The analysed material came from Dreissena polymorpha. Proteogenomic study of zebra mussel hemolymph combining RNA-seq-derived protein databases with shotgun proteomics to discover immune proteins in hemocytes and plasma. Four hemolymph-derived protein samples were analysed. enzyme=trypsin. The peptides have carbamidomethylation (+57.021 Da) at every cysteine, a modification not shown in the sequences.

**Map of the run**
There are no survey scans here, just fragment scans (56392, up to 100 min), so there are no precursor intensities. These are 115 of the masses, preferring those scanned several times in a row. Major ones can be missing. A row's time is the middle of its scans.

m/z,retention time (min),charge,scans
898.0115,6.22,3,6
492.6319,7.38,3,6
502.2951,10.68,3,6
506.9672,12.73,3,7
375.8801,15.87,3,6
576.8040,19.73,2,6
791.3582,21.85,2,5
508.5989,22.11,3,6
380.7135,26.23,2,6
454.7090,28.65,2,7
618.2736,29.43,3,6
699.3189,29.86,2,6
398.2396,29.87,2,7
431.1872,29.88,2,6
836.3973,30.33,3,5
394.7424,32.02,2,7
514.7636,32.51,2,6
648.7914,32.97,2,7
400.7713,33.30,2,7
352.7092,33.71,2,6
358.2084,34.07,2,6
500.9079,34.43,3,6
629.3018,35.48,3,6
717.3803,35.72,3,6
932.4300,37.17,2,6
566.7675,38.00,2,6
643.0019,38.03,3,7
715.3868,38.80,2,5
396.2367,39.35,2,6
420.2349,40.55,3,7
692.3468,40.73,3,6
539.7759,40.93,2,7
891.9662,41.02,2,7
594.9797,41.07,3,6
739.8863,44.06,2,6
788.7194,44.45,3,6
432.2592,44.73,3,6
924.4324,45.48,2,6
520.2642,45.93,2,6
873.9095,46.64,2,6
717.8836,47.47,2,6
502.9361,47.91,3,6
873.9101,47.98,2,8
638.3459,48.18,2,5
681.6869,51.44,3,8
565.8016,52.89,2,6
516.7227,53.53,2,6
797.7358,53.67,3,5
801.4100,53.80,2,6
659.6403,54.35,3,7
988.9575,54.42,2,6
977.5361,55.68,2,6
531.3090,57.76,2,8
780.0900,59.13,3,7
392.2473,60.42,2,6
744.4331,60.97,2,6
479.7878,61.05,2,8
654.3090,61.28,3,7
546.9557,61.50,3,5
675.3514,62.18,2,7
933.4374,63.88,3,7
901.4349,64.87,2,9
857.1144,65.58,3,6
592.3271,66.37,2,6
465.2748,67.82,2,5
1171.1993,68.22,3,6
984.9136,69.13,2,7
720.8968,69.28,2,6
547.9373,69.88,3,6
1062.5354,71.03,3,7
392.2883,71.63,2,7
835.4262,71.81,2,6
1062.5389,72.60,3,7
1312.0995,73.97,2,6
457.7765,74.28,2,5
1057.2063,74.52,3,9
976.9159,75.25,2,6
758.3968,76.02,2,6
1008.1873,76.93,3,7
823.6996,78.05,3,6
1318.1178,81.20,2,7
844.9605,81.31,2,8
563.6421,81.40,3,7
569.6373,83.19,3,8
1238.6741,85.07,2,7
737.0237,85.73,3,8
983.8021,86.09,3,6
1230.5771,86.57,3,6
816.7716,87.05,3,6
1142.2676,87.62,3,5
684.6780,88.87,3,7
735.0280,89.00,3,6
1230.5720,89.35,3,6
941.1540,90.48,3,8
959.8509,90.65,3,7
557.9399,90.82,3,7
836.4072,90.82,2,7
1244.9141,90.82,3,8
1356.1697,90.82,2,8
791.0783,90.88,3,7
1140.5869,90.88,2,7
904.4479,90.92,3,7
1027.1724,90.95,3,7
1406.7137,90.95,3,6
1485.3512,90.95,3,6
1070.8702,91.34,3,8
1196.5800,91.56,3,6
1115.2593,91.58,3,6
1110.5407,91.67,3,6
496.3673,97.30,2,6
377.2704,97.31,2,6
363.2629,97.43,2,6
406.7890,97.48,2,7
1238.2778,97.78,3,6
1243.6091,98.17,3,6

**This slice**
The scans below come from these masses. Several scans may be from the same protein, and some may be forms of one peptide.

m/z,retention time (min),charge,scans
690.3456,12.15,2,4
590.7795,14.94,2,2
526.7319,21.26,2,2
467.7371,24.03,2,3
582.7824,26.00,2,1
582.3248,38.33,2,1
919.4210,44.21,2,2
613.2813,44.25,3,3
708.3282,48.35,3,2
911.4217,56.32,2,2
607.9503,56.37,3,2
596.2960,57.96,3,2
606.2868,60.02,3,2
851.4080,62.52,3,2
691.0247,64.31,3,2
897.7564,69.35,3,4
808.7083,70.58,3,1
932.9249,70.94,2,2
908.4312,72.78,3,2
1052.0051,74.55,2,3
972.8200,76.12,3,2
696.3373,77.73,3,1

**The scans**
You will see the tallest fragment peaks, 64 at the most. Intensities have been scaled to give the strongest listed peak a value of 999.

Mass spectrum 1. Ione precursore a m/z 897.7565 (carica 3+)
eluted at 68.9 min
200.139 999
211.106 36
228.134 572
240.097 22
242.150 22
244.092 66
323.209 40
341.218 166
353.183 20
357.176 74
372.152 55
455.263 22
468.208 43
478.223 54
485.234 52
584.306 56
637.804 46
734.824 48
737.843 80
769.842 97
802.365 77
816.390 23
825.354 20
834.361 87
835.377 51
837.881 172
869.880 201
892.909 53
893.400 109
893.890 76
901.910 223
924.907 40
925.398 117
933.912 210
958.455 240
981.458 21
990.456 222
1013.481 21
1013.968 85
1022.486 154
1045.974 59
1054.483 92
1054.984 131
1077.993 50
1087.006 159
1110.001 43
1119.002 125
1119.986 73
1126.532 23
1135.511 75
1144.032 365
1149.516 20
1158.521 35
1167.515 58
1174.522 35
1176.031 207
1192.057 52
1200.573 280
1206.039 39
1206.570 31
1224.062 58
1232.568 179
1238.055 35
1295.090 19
Interpretation: NILNEQLQAEAEM(+15.99)VEEARETSDR - probable
Ions assigned: 478.223 is y4; 769.842 is y13^2; 834.361 is y14^2; 869.880 is y15^2; 933.912 is y16^2; 990.456 is y17^2; 1054.483 is y18^2; 1119.002 is y19^2; 1176.031 is y20^2; 1232.568 is y21^2; 228.134 is b2; 341.218 is b3; 455.263 is b4; 584.306 is b5; 816.390 is y7-18; 1174.522 is y10-17; 737.843 is y13-64^2; 802.365 is y14-64^2; 825.354 is y14-18^2; 837.881 is y15-64^2; 901.910 is y16-64^2; 924.907 is y16-18^2; 925.398 is y16-17^2; 958.455 is y17-64^2; 981.458 is y17-18^2; 1022.486 is y18-64^2; 1045.974 is y18-17^2; 1087.006 is y19-64^2; 1110.001 is y19-18^2; 1144.032 is y20-64^2; 1167.515 is y20-17^2; 1200.573 is y21-64^2; 1224.062 is y21-17^2; 211.106 is b2-17; 323.209 is b3-18; 200.139 is a2; 242.150 is int(QL); 244.092 is int(NE); 357.176 is int(LNE); 372.152 is int(NEQ); 485.234 is int(LNEQ); 1054.984 is y18^2 M+1

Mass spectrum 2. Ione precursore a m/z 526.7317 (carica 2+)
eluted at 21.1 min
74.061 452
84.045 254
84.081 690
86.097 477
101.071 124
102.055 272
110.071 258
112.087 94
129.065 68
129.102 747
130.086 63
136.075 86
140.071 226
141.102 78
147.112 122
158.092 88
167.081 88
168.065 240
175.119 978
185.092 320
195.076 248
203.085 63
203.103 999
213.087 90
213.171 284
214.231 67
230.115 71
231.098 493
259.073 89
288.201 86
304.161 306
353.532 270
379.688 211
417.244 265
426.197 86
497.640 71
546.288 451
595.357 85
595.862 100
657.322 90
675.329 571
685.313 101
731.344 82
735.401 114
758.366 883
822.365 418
Interpretation: TEM(+15.99)EELER - secure
Ions assigned: 175.119 is y1; 304.161 is y2; 417.244 is y3; 546.288 is y4; 675.329 is y5; 822.365 is y6; 231.098 is b2; 158.092 is y1-17; 657.322 is y5-18; 758.366 is y6-64; 213.087 is b2-18; 74.061 is a1; 203.103 is a2; 84.045 is immonium E-18; 86.097 is immonium L/I; 102.055 is immonium E; 112.087 is immonium R-17

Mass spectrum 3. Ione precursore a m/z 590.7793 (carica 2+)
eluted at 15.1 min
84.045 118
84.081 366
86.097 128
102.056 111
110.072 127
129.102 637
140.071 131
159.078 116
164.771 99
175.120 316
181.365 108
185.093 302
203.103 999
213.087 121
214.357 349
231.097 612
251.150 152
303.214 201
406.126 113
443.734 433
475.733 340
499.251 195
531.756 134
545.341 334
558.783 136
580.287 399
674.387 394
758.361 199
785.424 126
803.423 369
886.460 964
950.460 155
Against scan 2, the neutral mass is about 128.10 Da heavier. Recurring here: that scan's b2. Shifted by that mass: that scan's y1 to 303.214 (y2 here), y3 to 545.341 (y4 here), y4 to 674.387 (y5 here), y5 to 803.423 (y6 here), y6 to 950.460 (y7 here).
Interpretation: TEM(+15.99)EELERK - secure
Ions assigned: 303.214 is y2; 545.341 is y4; 674.387 is y5; 803.423 is y6; 950.460 is y7; 475.733 is y7^2; 231.097 is b2; 129.102 is y1-18; 886.460 is y7-64; 443.734 is y7-64^2; 213.087 is b2-18; 203.103 is a2; 558.783 is precursor-64^2; 406.126 is int(EM(+15.99)E); 84.045 is immonium E-18; 84.081 is immonium K-17; 86.097 is immonium L/I; 102.056 is immonium E

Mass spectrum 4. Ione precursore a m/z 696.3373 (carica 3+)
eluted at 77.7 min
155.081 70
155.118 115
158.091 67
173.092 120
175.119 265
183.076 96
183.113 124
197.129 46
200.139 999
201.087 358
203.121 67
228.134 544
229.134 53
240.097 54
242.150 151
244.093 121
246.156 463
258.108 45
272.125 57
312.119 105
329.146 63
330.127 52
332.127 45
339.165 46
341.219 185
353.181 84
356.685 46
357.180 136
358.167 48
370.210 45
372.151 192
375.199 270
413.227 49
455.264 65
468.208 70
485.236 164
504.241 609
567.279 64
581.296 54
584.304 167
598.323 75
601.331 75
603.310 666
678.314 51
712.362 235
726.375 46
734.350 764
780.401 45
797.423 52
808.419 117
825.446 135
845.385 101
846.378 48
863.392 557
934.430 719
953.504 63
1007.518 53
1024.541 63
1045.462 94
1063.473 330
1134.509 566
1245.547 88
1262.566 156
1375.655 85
Relative to scan 1, this peptide measures about 604.26 Da lighter. Recurring here: scan 1's b2, b3, b4 and b5.
Interpretation: NILNEQLQAEAEMVEEAR - probable
Ions assigned: 175.119 is y1; 246.156 is y2; 375.199 is y3; 504.241 is y4; 603.310 is y5; 734.350 is y6; 863.392 is y7; 934.430 is y8; 1063.473 is y9; 1134.509 is y10; 1262.566 is y11; 1375.655 is y12; 228.134 is b2; 341.219 is b3; 455.264 is b4; 584.304 is b5; 712.362 is b6; 825.446 is b7; 953.504 is b8; 1024.541 is b9; 158.091 is y1-17; 845.385 is y7-18; 1045.462 is y9-18; 1245.547 is y11-17; 567.279 is b5-17; 808.419 is b7-17; 1007.518 is b9-17; 200.139 is a2; 173.092 is int(AE-28); 183.076 is int(AE-18); 201.087 is int(AE); 240.097 is int(EQ-18); 242.150 is int(QL); 244.093 is int(NE); 258.108 is int(EQ); 272.125 is int(AEA); 312.119 is int(EAE-18); 329.146 is int(QAE); 330.127 is int(EAE); 332.127 is int(AEM); 339.165 is int(LNE-18); 357.180 is int(LNE); 370.210 is int(QLQ); 372.151 is int(NEQ); 485.236 is int(LNEQ)

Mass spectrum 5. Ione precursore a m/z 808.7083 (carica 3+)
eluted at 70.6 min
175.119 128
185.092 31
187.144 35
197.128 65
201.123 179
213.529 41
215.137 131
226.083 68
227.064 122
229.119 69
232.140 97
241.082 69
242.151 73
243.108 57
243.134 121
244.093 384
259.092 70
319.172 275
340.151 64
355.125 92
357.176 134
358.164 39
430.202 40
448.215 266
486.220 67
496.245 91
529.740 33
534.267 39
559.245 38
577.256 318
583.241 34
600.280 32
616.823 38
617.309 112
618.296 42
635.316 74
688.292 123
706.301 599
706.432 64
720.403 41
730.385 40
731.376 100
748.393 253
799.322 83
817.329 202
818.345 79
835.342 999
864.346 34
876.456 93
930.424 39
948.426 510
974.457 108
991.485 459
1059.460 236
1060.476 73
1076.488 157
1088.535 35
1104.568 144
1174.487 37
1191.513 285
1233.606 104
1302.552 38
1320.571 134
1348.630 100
Interpretation: KYNQTIQDLEDQLEEEESGR - secure
Ions assigned: 175.119 is y1; 232.140 is y2; 319.172 is y3; 448.215 is y4; 577.256 is y5; 706.301 is y6; 835.342 is y7; 948.426 is y8; 1076.488 is y9; 1191.513 is y10; 534.267 is b4; 635.316 is b5; 748.393 is b6; 876.456 is b7; 991.485 is b8; 496.245 is b8^2; 1104.568 is b9; 1233.606 is b10; 617.309 is b10^2; 1348.630 is b11; 430.202 is y4-18; 559.245 is y5-18; 688.292 is y6-18; 817.329 is y7-18; 930.424 is y8-18; 1059.460 is y9-17; 529.740 is y9-18^2; 1174.487 is y10-17; 1302.552 is y11-18; 730.385 is b6-18; 731.376 is b6-17; 974.457 is b8-17; 720.403 is a6; 187.144 is int(TI-28); 197.128 is int(TI-18); 201.123 is int(DL-28); 215.137 is int(TI); 229.119 is int(DL); 241.082 is int(EE-18); 242.151 is int(IQ); 243.108 is int(NQ); 243.134 is int(LE); 244.093 is int(QD); 259.092 is int(EE); 340.151 is int(DLE-18); 357.176 is int(IQD); 358.164 is int(DLE); 486.220 is int(QDLE)

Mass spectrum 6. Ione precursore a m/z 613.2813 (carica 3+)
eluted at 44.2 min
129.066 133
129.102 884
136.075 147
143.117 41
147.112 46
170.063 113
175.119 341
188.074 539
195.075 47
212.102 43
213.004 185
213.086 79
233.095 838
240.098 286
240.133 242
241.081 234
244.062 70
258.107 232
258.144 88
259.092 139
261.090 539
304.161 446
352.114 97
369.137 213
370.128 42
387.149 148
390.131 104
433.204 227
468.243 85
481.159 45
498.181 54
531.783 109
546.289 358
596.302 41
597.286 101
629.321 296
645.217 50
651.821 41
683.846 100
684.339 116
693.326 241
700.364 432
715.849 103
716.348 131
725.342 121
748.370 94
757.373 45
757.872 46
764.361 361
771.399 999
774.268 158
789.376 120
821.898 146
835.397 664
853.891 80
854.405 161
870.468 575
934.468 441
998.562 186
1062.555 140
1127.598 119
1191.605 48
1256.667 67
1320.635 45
Interpretation: MEEQEEKVAAM(+15.99)LEER - secure
Ions assigned: 175.119 is y1; 304.161 is y2; 433.204 is y3; 546.289 is y4; 693.326 is y5; 764.361 is y6; 835.397 is y7; 934.468 is y8; 1062.555 is y9; 531.783 is y9^2; 1191.605 is y10; 596.302 is y10^2; 1320.635 is y11; 789.376 is y13^2; 853.891 is y14^2; 261.090 is b2; 390.131 is b3; 629.321 is y5-64; 700.364 is y6-64; 771.399 is y7-64; 870.468 is y8-64; 998.562 is y9-64; 1127.598 is y10-64; 651.821 is y11-18^2; 715.849 is y12-18^2; 716.348 is y12-17^2; 757.373 is y13-64^2; 821.898 is y14-64^2; 233.095 is a2; 240.098 is int(EQ-18); 240.133 is int(EK-18); 241.081 is int(EE-18); 258.107 is int(EQ); 258.144 is int(EK); 259.092 is int(EE); 369.137 is int(EEQ-18); 387.149 is int(EEQ); 757.872 is y13-64^2 M+1

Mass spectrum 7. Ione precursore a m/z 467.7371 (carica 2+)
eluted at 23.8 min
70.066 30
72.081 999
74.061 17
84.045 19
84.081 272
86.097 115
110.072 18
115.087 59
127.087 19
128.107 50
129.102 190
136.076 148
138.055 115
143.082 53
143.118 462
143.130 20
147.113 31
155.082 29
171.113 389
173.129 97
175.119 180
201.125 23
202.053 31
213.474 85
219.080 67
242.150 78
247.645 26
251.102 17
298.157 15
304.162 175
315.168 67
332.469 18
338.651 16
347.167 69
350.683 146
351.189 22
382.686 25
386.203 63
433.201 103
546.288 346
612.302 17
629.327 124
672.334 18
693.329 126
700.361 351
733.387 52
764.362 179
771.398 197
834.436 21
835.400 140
Compared with scan 6, this peptide measures about 903.36 Da lighter. Recurring here: scan 6's y1, y2, y3, y4, y5, y6 and y7.
Interpretation: VAAM(+15.99)LEER - secure
Ions assigned: 175.119 is y1; 304.162 is y2; 433.201 is y3; 546.288 is y4; 693.329 is y5; 347.167 is y5^2; 764.362 is y6; 382.686 is y6^2; 835.400 is y7; 171.113 is b2; 242.150 is b3; 629.327 is y5-64; 315.168 is y5-64^2; 338.651 is y5-17^2; 700.361 is y6-64; 350.683 is y6-64^2; 771.398 is y7-64; 143.118 is a2; 115.087 is int(AA-28); 143.082 is int(AA); 219.080 is int(AM(+15.99)); 72.081 is immonium V; 84.045 is immonium E-18; 86.097 is immonium L/I

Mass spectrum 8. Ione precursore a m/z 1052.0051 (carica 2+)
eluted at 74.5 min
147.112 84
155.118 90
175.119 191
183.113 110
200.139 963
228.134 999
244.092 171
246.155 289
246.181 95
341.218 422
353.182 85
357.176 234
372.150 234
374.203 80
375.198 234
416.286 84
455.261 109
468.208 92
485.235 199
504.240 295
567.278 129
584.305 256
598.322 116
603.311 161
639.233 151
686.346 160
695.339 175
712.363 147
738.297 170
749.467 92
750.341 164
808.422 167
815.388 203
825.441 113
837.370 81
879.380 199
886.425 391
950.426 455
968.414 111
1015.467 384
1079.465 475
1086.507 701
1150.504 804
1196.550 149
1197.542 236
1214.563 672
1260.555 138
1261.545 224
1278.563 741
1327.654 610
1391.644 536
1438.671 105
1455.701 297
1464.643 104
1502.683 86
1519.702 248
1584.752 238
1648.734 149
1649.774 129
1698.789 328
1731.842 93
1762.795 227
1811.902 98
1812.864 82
Relative to scan 4, the neutral mass is about 16.01 Da heavier. Shared peaks include scan 4's b5, b6, b7, y1, y2, y3, y4 and y5. Moved by the same mass: scan 4's y6 to 750.341, y7 to 879.380, y8 to 950.426, y9 to 1079.465, y10 to 1150.504.
Interpretation: NILNEQLQAEAEM(+15.99)VEEAR - secure
Ions assigned: 175.119 is y1; 246.155 is y2; 375.198 is y3; 504.240 is y4; 603.311 is y5; 750.341 is y6; 879.380 is y7; 950.426 is y8; 1079.465 is y9; 1150.504 is y10; 1278.563 is y11; 1391.644 is y12; 1519.702 is y13; 1648.734 is y14; 1762.795 is y15; 228.134 is b2; 341.218 is b3; 455.261 is b4; 584.305 is b5; 712.363 is b6; 825.441 is b7; 686.346 is y6-64; 815.388 is y7-64; 886.425 is y8-64; 1015.467 is y9-64; 1086.507 is y10-64; 1214.563 is y11-64; 1260.555 is y11-18; 1261.545 is y11-17; 1327.654 is y12-64; 1455.701 is y13-64; 1502.683 is y13-17; 1584.752 is y14-64; 1698.789 is y15-64; 567.278 is b5-17; 695.339 is b6-17; 808.422 is b7-17; 200.139 is a2; 244.092 is int(NE); 357.176 is int(LNE); 372.150 is int(NEQ); 485.235 is int(LNEQ)

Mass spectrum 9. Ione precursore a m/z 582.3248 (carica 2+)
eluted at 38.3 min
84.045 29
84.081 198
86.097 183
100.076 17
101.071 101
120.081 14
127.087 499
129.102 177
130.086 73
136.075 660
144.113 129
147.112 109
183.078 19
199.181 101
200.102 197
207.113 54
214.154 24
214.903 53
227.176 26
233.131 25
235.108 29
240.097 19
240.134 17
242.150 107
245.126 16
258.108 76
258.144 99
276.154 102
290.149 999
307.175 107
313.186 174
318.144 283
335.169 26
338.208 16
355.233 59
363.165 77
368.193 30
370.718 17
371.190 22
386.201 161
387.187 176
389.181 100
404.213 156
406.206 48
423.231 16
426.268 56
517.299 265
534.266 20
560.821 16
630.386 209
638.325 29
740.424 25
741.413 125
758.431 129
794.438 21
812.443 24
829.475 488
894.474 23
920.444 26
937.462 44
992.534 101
Interpretation: K(+43.01)YAQIIQEK - probable
Ions assigned: 147.112 is y1; 276.154 is y2; 404.213 is y3; 517.299 is y4; 630.386 is y5; 758.431 is y6; 829.475 is y7; 992.534 is y8; 335.169 is b2; 406.206 is b3; 534.266 is b4; 129.102 is y1-18; 130.086 is y1-17; 258.144 is y2-18; 386.201 is y3-18; 387.187 is y3-17; 740.424 is y6-18; 741.413 is y6-17; 370.718 is y6-18^2; 812.443 is y7-17; 318.144 is b2-17; 389.181 is b3-17; 144.113 is a1; 307.175 is a2; 199.181 is int(II-28); 200.102 is int(AQ); 207.113 is int(YA-28); 214.154 is int(QI-28); 227.176 is int(II); 235.108 is int(YA); 240.097 is int(QE-18); 242.150 is int(QI); 258.108 is int(QE); 313.186 is int(AQI); 355.233 is int(QII); 363.165 is int(YAQ); 371.190 is int(IQE); 426.268 is int(AQII); 84.045 is immonium E-18; 84.081 is immonium K-17; 86.097 is immonium L/I; 101.071 is immonium Q; 136.075 is immonium Y

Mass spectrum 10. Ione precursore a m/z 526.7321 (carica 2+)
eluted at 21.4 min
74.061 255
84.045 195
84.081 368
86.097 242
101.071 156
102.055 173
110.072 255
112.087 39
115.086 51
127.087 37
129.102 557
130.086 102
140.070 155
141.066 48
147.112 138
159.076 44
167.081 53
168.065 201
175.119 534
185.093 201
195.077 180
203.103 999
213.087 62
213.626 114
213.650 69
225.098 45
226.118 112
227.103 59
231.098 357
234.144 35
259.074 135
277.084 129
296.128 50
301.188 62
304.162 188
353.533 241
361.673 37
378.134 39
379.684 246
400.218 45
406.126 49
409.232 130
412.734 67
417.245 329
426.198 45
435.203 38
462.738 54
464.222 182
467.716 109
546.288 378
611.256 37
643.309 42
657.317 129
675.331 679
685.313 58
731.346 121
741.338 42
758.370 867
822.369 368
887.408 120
Same precursor as scan 2 and at about the same time. Shared peaks include that scan's b2, y1, y2, y3, y4, y5 and y6.
Interpretation: TEM(+15.99)EELER - secure
Ions assigned: 175.119 is y1; 304.162 is y2; 417.245 is y3; 546.288 is y4; 675.331 is y5; 822.369 is y6; 231.098 is b2; 378.134 is b3; 400.218 is y3-17; 657.317 is y5-18; 758.370 is y6-64; 887.408 is y7-64; 213.087 is b2-18; 74.061 is a1; 203.103 is a2; 259.074 is int(EM(+15.99)-18); 277.084 is int(EM(+15.99)); 406.126 is int(EM(+15.99)E); 84.045 is immonium E-18; 86.097 is immonium L/I; 102.055 is immonium E; 112.087 is immonium R-17

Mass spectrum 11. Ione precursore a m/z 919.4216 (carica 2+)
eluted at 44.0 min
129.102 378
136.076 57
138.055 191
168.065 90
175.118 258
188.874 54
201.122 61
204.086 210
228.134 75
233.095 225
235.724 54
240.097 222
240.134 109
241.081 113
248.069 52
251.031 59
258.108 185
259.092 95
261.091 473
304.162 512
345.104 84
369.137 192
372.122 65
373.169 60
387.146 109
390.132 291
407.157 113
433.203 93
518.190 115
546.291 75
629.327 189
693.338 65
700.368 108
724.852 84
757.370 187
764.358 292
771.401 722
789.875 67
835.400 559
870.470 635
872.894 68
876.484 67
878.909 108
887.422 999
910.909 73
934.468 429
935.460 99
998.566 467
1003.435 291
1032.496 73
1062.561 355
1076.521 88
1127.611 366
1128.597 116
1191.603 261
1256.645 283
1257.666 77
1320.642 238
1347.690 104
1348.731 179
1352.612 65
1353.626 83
Same neutral mass as scan 6, at another charge and at about the same time. The peaks in common include scan 6's y3, y4, y6, y7, y8, y9, y10 and y11.
Interpretation: MEEQEEKVAAM(+15.99)LEER - secure
Ions assigned: 175.118 is y1; 304.162 is y2; 433.203 is y3; 546.291 is y4; 764.358 is y6; 835.400 is y7; 934.468 is y8; 1062.561 is y9; 1191.603 is y10; 1320.642 is y11; 724.852 is y12^2; 261.091 is b2; 390.132 is b3; 518.190 is b4; 1003.435 is b8; 629.327 is y5-64; 771.401 is y7-64; 870.470 is y8-64; 998.566 is y9-64; 1127.611 is y10-64; 1256.645 is y11-64; 372.122 is b3-18; 233.095 is a2; 887.422 is precursor-64^2; 910.909 is precursor-17^2

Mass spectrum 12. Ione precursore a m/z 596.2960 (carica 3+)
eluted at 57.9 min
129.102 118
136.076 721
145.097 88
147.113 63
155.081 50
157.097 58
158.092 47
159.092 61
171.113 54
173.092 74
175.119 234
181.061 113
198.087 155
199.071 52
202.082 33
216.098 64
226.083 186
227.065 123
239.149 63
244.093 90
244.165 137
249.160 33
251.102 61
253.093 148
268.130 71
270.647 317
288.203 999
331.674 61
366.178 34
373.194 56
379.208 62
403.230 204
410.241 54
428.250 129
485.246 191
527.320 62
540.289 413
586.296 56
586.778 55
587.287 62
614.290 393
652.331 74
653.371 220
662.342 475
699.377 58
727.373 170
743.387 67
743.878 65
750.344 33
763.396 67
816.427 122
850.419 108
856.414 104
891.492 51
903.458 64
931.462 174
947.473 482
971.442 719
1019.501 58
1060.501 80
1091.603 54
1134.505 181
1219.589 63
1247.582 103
Interpretation: VRNDELEDYLHDIR - secure
Ions assigned: 175.119 is y1; 288.203 is y2; 403.230 is y3; 540.289 is y4; 270.647 is y4^2; 653.371 is y5; 931.462 is y7; 1060.501 is y8; 485.246 is b4; 614.290 is b5; 727.373 is b6; 856.414 is b7; 971.442 is b8; 1134.505 is b9; 1247.582 is b10; 750.344 is b12^2; 158.092 is y1-17; 239.149 is b2-17; 586.296 is a5; 699.377 is a6; 1219.589 is a10; 253.093 is int(HD); 366.178 is int(LHD); 136.076 is immonium Y

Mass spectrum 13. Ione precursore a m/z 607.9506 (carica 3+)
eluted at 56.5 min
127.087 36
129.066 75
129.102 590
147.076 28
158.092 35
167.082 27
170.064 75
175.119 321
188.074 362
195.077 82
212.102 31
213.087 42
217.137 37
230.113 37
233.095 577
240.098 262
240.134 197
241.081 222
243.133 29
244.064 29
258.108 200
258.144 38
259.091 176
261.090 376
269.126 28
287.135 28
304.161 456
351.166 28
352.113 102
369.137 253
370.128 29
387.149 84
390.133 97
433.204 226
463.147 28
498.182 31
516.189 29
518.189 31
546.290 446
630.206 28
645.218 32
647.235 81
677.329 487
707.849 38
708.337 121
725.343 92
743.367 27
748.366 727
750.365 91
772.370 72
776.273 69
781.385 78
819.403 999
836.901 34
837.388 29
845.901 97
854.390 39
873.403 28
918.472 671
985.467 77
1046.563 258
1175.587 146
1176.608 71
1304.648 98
Relative to scan 6, this peptide measures about 15.99 Da lighter. Shared peaks include scan 6's b2, b3, y1, y2, y3 and y4. Moved by the same mass: that scan's y5 to 677.329, y6 to 748.366, y7 to 819.403, y8 to 918.472, y9 to 1046.563.
Interpretation: MEEQEEKVAAMLEER - secure
Ions assigned: 175.119 is y1; 304.161 is y2; 433.204 is y3; 546.290 is y4; 677.329 is y5; 748.366 is y6; 819.403 is y7; 918.472 is y8; 1046.563 is y9; 1304.648 is y11; 781.385 is y13^2; 845.901 is y14^2; 261.090 is b2; 390.133 is b3; 518.189 is b4; 647.235 is b5; 776.273 is b6; 158.092 is y1-17; 287.135 is y2-17; 707.849 is y12-18^2; 772.370 is y13-18^2; 836.901 is y14-18^2; 837.388 is y14-17^2; 630.206 is b5-17; 233.095 is a2; 230.113 is int(EQ-28); 240.098 is int(EQ-18); 240.134 is int(EK-18); 241.081 is int(EE-18); 243.133 is int(LE); 258.108 is int(EQ); 258.144 is int(EK); 259.091 is int(EE); 369.137 is int(EEQ-18); 387.149 is int(EEQ)

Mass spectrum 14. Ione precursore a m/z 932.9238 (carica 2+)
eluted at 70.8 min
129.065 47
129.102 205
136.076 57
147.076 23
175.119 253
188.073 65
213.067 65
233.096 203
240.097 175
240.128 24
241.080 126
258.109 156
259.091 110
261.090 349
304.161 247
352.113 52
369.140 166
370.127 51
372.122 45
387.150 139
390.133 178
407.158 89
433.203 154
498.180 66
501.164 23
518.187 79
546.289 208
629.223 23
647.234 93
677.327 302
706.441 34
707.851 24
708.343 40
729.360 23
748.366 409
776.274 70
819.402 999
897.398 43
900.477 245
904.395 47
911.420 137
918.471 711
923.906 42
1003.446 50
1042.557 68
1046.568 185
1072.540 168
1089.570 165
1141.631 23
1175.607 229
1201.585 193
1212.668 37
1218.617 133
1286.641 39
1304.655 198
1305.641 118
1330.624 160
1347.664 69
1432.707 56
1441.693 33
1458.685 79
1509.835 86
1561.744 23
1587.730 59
Against scan 13, the neutral mass is about 43.00 Da heavier. The peaks in common include that scan's y1, y2, y3, y4, y5, y6, y7 and y8. Shifted by that mass: that scan's y9 to 1089.570, y11 to 1347.664.
Interpretation: MEEQEEK(+43.01)VAAMLEER - probable
Ions assigned: 175.119 is y1; 304.161 is y2; 433.203 is y3; 546.289 is y4; 677.327 is y5; 748.366 is y6; 819.402 is y7; 918.471 is y8; 1089.570 is y9; 1218.617 is y10; 1347.664 is y11; 261.090 is b2; 390.133 is b3; 518.187 is b4; 647.234 is b5; 776.274 is b6; 1072.540 is y9-17; 1201.585 is y10-17; 1330.624 is y11-17; 1458.685 is y12-17; 729.360 is y12-18^2; 1587.730 is y13-17; 372.122 is b3-18; 501.164 is b4-17; 629.223 is b5-18; 233.096 is a2; 240.097 is int(EQ-18); 241.080 is int(EE-18); 258.109 is int(EQ); 259.091 is int(EE); 369.140 is int(EEQ-18); 387.150 is int(EEQ)

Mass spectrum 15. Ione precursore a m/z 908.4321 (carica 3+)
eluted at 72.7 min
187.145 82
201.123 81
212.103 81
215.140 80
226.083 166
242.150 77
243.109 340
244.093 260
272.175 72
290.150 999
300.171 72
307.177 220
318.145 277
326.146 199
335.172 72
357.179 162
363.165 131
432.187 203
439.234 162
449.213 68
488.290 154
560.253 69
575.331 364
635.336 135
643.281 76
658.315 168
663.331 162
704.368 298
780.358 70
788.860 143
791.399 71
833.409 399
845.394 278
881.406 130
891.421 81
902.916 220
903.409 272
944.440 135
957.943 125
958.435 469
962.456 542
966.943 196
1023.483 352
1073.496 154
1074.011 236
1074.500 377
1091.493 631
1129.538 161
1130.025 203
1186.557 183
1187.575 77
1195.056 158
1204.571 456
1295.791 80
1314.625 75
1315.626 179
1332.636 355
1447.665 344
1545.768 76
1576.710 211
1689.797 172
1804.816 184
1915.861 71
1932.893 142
Interpretation: K(+43.01)YNQTIQDLEDQLEEEESGRQK - favoured; else (+43.01)-KYNQTIQDLEDQLEEEESGRQK - outside chance
Ions assigned for the first candidate: 488.290 is y4; 575.331 is y5; 704.368 is y6; 833.409 is y7; 962.456 is y8; 1091.493 is y9; 1204.571 is y10; 1332.636 is y11; 1447.665 is y12; 1576.710 is y13; 788.860 is y13^2; 1689.797 is y14; 845.394 is y14^2; 1804.816 is y15; 902.916 is y15^2; 1932.893 is y16; 966.943 is y16^2; 1023.483 is y17^2; 1074.011 is y18^2; 1195.056 is y20^2; 335.172 is b2; 449.213 is b3; 791.399 is b6; 881.406 is b14^2; 944.440 is y8-18; 1073.496 is y9-18; 1186.557 is y10-18; 1187.575 is y10-17; 1314.625 is y11-18; 1315.626 is y11-17; 658.315 is y11-17^2; 780.358 is y13-17^2; 1915.861 is y16-17; 957.943 is y16-18^2; 958.435 is y16-17^2; 1129.538 is y19-17^2; 318.145 is b2-17; 432.187 is b3-17; 560.253 is b4-17; 307.177 is a2; 187.145 is int(TI-28); 215.140 is int(TI); 242.150 is int(IQ); 243.109 is int(NQ); 244.093 is int(QD); 357.179 is int(IQD)

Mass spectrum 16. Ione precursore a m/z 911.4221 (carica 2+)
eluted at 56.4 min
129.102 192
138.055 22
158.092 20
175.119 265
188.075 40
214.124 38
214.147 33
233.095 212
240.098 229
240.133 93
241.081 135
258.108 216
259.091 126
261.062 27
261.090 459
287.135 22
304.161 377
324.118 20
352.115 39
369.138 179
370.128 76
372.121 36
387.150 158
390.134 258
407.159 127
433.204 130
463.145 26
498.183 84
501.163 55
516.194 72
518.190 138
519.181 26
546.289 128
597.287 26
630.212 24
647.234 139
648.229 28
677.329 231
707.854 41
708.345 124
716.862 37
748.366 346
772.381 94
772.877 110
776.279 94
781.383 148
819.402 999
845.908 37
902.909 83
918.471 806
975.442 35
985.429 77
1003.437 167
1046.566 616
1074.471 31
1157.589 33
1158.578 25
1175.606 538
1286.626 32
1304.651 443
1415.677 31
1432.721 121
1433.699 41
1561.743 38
Same neutral mass as scan 13, at another charge and at about the same time. The peaks in common include that scan's y5, y6, y7, y8, y9, y11, y13^2 and y14^2.
Interpretation: MEEQEEKVAAMLEER - secure
Ions assigned: 175.119 is y1; 304.161 is y2; 433.204 is y3; 546.289 is y4; 677.329 is y5; 748.366 is y6; 819.402 is y7; 918.471 is y8; 1046.566 is y9; 1175.606 is y10; 1304.651 is y11; 1432.721 is y12; 716.862 is y12^2; 1561.743 is y13; 781.383 is y13^2; 845.908 is y14^2; 261.090 is b2; 390.134 is b3; 518.190 is b4; 647.234 is b5; 776.279 is b6; 1003.437 is b8; 1074.471 is b9; 158.092 is y1-17; 287.135 is y2-17; 1157.589 is y10-18; 1158.578 is y10-17; 1286.626 is y11-18; 1415.677 is y12-17; 707.854 is y12-18^2; 708.345 is y12-17^2; 772.381 is y13-18^2; 772.877 is y13-17^2; 372.121 is b3-18; 501.163 is b4-17; 630.212 is b5-17; 985.429 is b8-18; 233.095 is a2; 975.442 is a8; 902.909 is precursor-17^2; 240.098 is int(EQ-18); 241.081 is int(EE-18); 258.108 is int(EQ); 259.091 is int(EE); 369.138 is int(EEQ-18); 387.150 is int(EEQ); 516.194 is int(EEQE)

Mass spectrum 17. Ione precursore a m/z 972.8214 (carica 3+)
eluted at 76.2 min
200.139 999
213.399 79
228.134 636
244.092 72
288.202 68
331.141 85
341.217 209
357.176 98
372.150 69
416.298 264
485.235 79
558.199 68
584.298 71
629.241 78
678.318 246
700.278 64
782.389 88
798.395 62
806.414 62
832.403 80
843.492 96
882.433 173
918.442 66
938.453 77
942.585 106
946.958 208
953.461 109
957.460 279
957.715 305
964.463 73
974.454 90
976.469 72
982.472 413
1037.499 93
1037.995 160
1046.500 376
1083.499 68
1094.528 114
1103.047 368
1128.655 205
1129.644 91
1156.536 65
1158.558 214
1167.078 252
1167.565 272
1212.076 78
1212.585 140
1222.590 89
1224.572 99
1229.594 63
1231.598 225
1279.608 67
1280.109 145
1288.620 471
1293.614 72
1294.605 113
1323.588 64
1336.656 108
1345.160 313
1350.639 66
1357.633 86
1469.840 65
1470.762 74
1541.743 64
Relative to scan 4, the neutral mass is about 829.45 Da heavier. The peaks in common include scan 4's b2, b3 and b5.
Interpretation: NILNEQLQAEAEMVEEARETSDRLK - probable
Ions assigned: 416.298 is y3; 782.389 is y13^2; 882.433 is y15^2; 946.958 is y16^2; 982.472 is y17^2; 1046.500 is y18^2; 1103.047 is y19^2; 1167.078 is y20^2; 1231.598 is y21^2; 1288.620 is y22^2; 1345.160 is y23^2; 228.134 is b2; 341.217 is b3; 584.298 is b5; 938.453 is y16-17^2; 1037.499 is y18-18^2; 1037.995 is y18-17^2; 1094.528 is y19-17^2; 1158.558 is y20-17^2; 1222.590 is y21-18^2; 1279.608 is y22-18^2; 1280.109 is y22-17^2; 1336.656 is b12-17; 200.139 is a2; 244.092 is int(NE); 357.176 is int(LNE); 372.150 is int(NEQ); 485.235 is int(LNEQ)

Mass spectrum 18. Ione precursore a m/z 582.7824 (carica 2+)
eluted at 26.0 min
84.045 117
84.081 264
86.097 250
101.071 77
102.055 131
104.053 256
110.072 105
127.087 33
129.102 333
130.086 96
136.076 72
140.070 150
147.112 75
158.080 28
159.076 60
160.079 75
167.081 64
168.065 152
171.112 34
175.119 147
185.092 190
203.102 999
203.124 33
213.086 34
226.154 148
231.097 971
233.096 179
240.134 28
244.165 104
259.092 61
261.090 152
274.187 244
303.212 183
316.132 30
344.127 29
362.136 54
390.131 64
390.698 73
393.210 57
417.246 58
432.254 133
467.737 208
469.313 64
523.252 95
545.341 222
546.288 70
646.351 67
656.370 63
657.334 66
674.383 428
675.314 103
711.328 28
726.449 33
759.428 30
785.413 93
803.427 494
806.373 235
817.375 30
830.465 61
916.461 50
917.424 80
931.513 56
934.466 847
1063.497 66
Compared with scan 3, this peptide measures about 15.99 Da lighter. Recurring here: scan 3's b2, y2, y4, y5 and y6. Moved by the same mass, divided by the ion's charge: scan 3's y7 to 934.466, y7^2 to 467.737.
Interpretation: TEMEELERK - secure
Ions assigned: 147.112 is y1; 303.212 is y2; 432.254 is y3; 545.341 is y4; 674.383 is y5; 803.427 is y6; 934.466 is y7; 467.737 is y7^2; 1063.497 is y8; 231.097 is b2; 362.136 is b3; 129.102 is y1-18; 130.086 is y1-17; 656.370 is y5-18; 785.413 is y6-18; 393.210 is y6-18^2; 916.461 is y7-18; 523.252 is y8-18^2; 213.086 is b2-18; 344.127 is b3-18; 203.102 is a2; 233.096 is int(EM-28); 259.092 is int(EE); 261.090 is int(EM); 390.131 is int(EME); 84.045 is immonium E-18; 84.081 is immonium K-17; 86.097 is immonium L/I; 102.055 is immonium E; 104.053 is immonium M

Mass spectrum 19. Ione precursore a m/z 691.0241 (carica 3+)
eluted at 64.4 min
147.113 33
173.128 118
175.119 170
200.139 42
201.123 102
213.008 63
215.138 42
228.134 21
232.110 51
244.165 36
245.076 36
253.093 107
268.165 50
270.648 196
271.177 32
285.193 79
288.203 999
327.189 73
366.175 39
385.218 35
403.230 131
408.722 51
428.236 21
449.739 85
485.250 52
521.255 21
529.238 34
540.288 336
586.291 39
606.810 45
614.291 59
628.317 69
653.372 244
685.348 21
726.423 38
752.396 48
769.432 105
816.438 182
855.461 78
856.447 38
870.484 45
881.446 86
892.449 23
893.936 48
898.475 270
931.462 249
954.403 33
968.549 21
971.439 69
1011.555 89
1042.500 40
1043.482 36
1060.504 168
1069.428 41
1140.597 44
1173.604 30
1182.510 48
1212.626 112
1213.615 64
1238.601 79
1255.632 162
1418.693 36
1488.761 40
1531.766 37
Against scan 12, this peptide measures about 284.18 Da heavier. Shared peaks include that scan's y1, y2, y3, y4, y4^2, y5, y7 and y8. Shifted by that mass: that scan's b4 to 769.432 (b6 here), b5 to 898.475 (b7 here), b6 to 1011.555 (b8 here), b7 to 1140.597 (b9 here), b8 to 1255.632 (b10 here).
Interpretation: LK(+43.01)VRNDELEDYLHDIR - favoured; else (+43.01)-LKVRNDELEDYLHDIR - outside chance
Ions assigned for the first candidate: 175.119 is y1; 288.203 is y2; 403.230 is y3; 540.288 is y4; 270.648 is y4^2; 653.372 is y5; 327.189 is y5^2; 816.438 is y6; 408.722 is y6^2; 931.462 is y7; 1060.504 is y8; 893.936 is y14^2; 285.193 is b2; 769.432 is b6; 385.218 is b6^2; 898.475 is b7; 449.739 is b7^2; 1011.555 is b8; 1140.597 is b9; 1255.632 is b10; 628.317 is b10^2; 1418.693 is b11; 1531.766 is b12; 271.177 is y2-17; 1042.500 is y8-18; 1043.482 is y8-17; 268.165 is b2-17; 752.396 is b6-17; 881.446 is b7-17; 1238.601 is b10-17; 870.484 is a7; 685.348 is precursor-17^3; 245.076 is int(DE); 253.093 is int(HD); 366.175 is int(LHD); 485.250 is int(VRND); 529.238 is int(DYLH)

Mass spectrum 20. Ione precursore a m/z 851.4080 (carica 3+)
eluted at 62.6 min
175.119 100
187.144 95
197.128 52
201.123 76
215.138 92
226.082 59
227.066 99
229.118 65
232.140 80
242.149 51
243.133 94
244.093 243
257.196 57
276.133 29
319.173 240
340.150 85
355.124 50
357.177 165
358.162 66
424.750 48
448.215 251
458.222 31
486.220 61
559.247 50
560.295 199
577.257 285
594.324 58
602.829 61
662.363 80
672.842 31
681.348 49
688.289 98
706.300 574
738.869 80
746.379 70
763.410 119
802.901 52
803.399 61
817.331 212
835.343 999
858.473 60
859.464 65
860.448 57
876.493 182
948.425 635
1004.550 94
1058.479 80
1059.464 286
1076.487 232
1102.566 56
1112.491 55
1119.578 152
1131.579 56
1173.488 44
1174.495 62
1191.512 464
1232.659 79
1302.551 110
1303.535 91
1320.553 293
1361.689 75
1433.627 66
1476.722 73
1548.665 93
Relative to scan 5, this peptide measures about 128.10 Da heavier. Recurring here: scan 5's y3, y4, y5, y6, y7, y8, y9 and y10. Moved by the same mass: scan 5's b4 to 662.363 (b5 here), b5 to 763.410 (b6 here), b6 to 876.493 (b7 here), b7 to 1004.550 (b8 here), b8 to 1119.578 (b9 here).
Interpretation: KKYNQTIQDLEDQLEEEESGR - secure
Ions assigned: 175.119 is y1; 232.140 is y2; 319.173 is y3; 448.215 is y4; 577.257 is y5; 706.300 is y6; 835.343 is y7; 948.425 is y8; 1076.487 is y9; 1191.512 is y10; 1320.553 is y11; 1433.627 is y12; 1548.665 is y13; 257.196 is b2; 662.363 is b5; 763.410 is b6; 876.493 is b7; 1004.550 is b8; 1119.578 is b9; 560.295 is b9^2; 1232.659 is b10; 1476.722 is b12; 738.869 is b12^2; 802.901 is b13^2; 559.247 is y5-18; 688.289 is y6-18; 817.331 is y7-18; 1058.479 is y9-18; 1059.464 is y9-17; 1174.495 is y10-17; 1302.551 is y11-18; 1303.535 is y11-17; 746.379 is b6-17; 859.464 is b7-17; 672.842 is b11-17^2; 187.144 is int(TI-28); 197.128 is int(TI-18); 201.123 is int(DL-28); 215.138 is int(TI); 229.118 is int(DL); 242.149 is int(IQ); 243.133 is int(LE); 244.093 is int(QD); 340.150 is int(DLE-18); 357.177 is int(IQD); 358.162 is int(DLE); 458.222 is int(TIQD); 486.220 is int(QDLE); 803.399 is b13^2 M+1

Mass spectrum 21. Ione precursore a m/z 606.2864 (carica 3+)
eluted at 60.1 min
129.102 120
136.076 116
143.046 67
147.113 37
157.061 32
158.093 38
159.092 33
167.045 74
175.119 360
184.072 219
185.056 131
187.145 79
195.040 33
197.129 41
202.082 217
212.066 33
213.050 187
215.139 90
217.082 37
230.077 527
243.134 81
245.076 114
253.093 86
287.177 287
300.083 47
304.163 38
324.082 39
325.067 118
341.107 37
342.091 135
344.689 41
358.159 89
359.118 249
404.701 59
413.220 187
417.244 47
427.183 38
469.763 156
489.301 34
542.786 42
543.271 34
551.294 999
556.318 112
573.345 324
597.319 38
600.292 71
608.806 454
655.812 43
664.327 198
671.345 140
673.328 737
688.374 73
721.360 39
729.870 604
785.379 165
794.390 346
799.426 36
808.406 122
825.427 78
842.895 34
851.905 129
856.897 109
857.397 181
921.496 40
Interpretation: NDELEDYLHDIRER - secure
Ions assigned: 175.119 is y1; 304.163 is y2; 573.345 is y4; 287.177 is y4^2; 688.374 is y5; 344.689 is y5^2; 825.427 is y6; 413.220 is y6^2; 469.763 is y7^2; 551.294 is y8^2; 608.806 is y9^2; 673.328 is y10^2; 729.870 is y11^2; 794.390 is y12^2; 851.905 is y13^2; 230.077 is b2; 359.118 is b3; 158.093 is y1-17; 556.318 is y4-17; 671.345 is y5-17; 808.406 is y6-17; 921.496 is y7-17; 664.327 is y10-18^2; 721.360 is y11-17^2; 785.379 is y12-18^2; 842.895 is y13-18^2; 212.066 is b2-18; 213.050 is b2-17; 341.107 is b3-18; 342.091 is b3-17; 202.082 is a2; 215.139 is int(EL-28); 217.082 is int(DE-28); 243.134 is int(EL); 245.076 is int(DE); 253.093 is int(HD); 358.159 is int(DEL); 136.076 is immonium Y

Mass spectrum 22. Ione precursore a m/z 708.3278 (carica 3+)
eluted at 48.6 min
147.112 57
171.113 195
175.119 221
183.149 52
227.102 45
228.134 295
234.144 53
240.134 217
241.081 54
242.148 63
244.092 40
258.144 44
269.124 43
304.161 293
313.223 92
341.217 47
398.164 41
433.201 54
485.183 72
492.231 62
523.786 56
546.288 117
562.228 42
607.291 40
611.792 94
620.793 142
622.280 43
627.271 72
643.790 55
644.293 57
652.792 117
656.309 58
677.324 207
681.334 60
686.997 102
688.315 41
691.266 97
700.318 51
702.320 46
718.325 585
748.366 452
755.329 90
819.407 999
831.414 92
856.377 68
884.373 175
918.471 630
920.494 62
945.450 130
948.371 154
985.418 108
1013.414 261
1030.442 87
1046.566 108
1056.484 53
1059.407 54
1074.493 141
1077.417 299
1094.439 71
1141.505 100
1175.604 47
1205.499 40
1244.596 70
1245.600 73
Compared with scan 11, the neutral mass is about 285.13 Da heavier. Shared peaks include that scan's y1, y2, y3 and y4.
Interpretation: ERM(+15.99)EEQEEKVAAMLEER - secure
Ions assigned: 175.119 is y1; 304.161 is y2; 433.201 is y3; 546.288 is y4; 677.324 is y5; 748.366 is y6; 819.407 is y7; 918.471 is y8; 1046.566 is y9; 523.786 is y9^2; 1175.604 is y10; 562.228 is b4; 691.266 is b5; 948.371 is b7; 1077.417 is b8; 1205.499 is b9; 652.792 is b10^2; 688.315 is b11^2; 269.124 is b2-17; 627.271 is b5-64; 755.329 is b6-64; 884.373 is b7-64; 1013.414 is b8-64; 1059.407 is b8-18; 1141.505 is b9-64; 643.790 is b10-18^2; 686.997 is precursor-64^3; 702.320 is precursor-18^3; 171.113 is int(VA); 240.134 is int(EK-18); 242.148 is int(VAA); 258.144 is int(EK); 644.293 is b10-18^2 M+1

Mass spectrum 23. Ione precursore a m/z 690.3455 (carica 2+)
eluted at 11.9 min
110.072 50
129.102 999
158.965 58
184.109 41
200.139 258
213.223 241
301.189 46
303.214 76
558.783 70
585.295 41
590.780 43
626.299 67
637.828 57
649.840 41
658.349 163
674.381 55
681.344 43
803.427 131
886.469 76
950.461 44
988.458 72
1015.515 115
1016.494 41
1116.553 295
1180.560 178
Relative to scan 3, the neutral mass is about 199.13 Da heavier. The peaks in common include scan 3's y2, y5, y6 and y7.
Interpretation: AKTEM(+15.99)EELERK - secure
Ions assigned: 303.214 is y2; 674.381 is y5; 803.427 is y6; 950.461 is y7; 1180.560 is y9; 590.780 is y9^2; 200.139 is b2; 301.189 is b3; 129.102 is y1-18; 1116.553 is y9-64; 558.783 is y9-64^2; 658.349 is precursor-64^2; 681.344 is precursor-18^2

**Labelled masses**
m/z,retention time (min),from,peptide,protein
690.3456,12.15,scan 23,AKTEM(+15.99)EELERK,Myosin motor domain-containing protein (A0A9D4RDQ0)
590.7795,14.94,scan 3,TEM(+15.99)EELERK,Myosin motor domain-containing protein (A0A9D4RDQ0)
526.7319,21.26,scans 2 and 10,TEM(+15.99)EELER,Myosin motor domain-containing protein (A0A9D4RDQ0)
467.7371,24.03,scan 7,VAAM(+15.99)LEER,Myosin motor domain-containing protein (A0A9D4RDQ0)
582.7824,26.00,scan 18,TEMEELERK,Myosin motor domain-containing protein (A0A9D4RDQ0)
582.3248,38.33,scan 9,K(+43.01)YAQIIQEK,Myosin motor domain-containing protein (A0A9D4RDQ0)
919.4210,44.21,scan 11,MEEQEEKVAAM(+15.99)LEER,Myosin motor domain-containing protein (A0A9D4RDQ0)
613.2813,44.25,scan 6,MEEQEEKVAAM(+15.99)LEER,Myosin motor domain-containing protein (A0A9D4RDQ0)
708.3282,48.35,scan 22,ERM(+15.99)EEQEEKVAAMLEER,Myosin motor domain-containing protein (A0A9D4RDQ0)
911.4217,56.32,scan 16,MEEQEEKVAAMLEER,Myosin motor domain-containing protein (A0A9D4RDQ0)
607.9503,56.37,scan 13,MEEQEEKVAAMLEER,Myosin motor domain-containing protein (A0A9D4RDQ0)
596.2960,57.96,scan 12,VRNDELEDYLHDIR,Myosin motor domain-containing protein (A0A9D4RDQ0)
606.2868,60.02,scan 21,NDELEDYLHDIRER,Myosin motor domain-containing protein (A0A9D4RDQ0)
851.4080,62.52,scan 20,KKYNQTIQDLEDQLEEEESGR,Myosin motor domain-containing protein (A0A9D4RDQ0)
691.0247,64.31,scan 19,LK(+43.01)VRNDELEDYLHDIR (site uncertain),Myosin motor domain-containing protein (A0A9D4RDQ0)
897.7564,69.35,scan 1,NILNEQLQAEAEM(+15.99)VEEARETSDR,Myosin motor domain-containing protein (A0A9D4RDQ0)
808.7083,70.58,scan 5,KYNQTIQDLEDQLEEEESGR,Myosin motor domain-containing protein (A0A9D4RDQ0)
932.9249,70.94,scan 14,MEEQEEK(+43.01)VAAMLEER,Myosin motor domain-containing protein (A0A9D4RDQ0)
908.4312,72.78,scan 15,K(+43.01)YNQTIQDLEDQLEEEESGRQK (site uncertain),Myosin motor domain-containing protein (A0A9D4RDQ0)
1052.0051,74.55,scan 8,NILNEQLQAEAEM(+15.99)VEEAR,Myosin motor domain-containing protein (A0A9D4RDQ0)
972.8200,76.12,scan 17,NILNEQLQAEAEMVEEARETSDRLK,Myosin motor domain-containing protein (A0A9D4RDQ0)
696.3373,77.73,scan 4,NILNEQLQAEAEMVEEAR,Myosin motor domain-containing protein (A0A9D4RDQ0)

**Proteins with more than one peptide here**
- Scans 1, 2, 3, 4, 5, 6, 7, 8, 9, 10, 11, 12, 13, 14, 15, 16, 17, 18, 19, 20, 21, 22 and 23: 16 peptides of Myosin motor domain-containing protein (DPMN_026642, A0A9D4RDQ0). These scans cover residues 764-861 of its 1856 residues.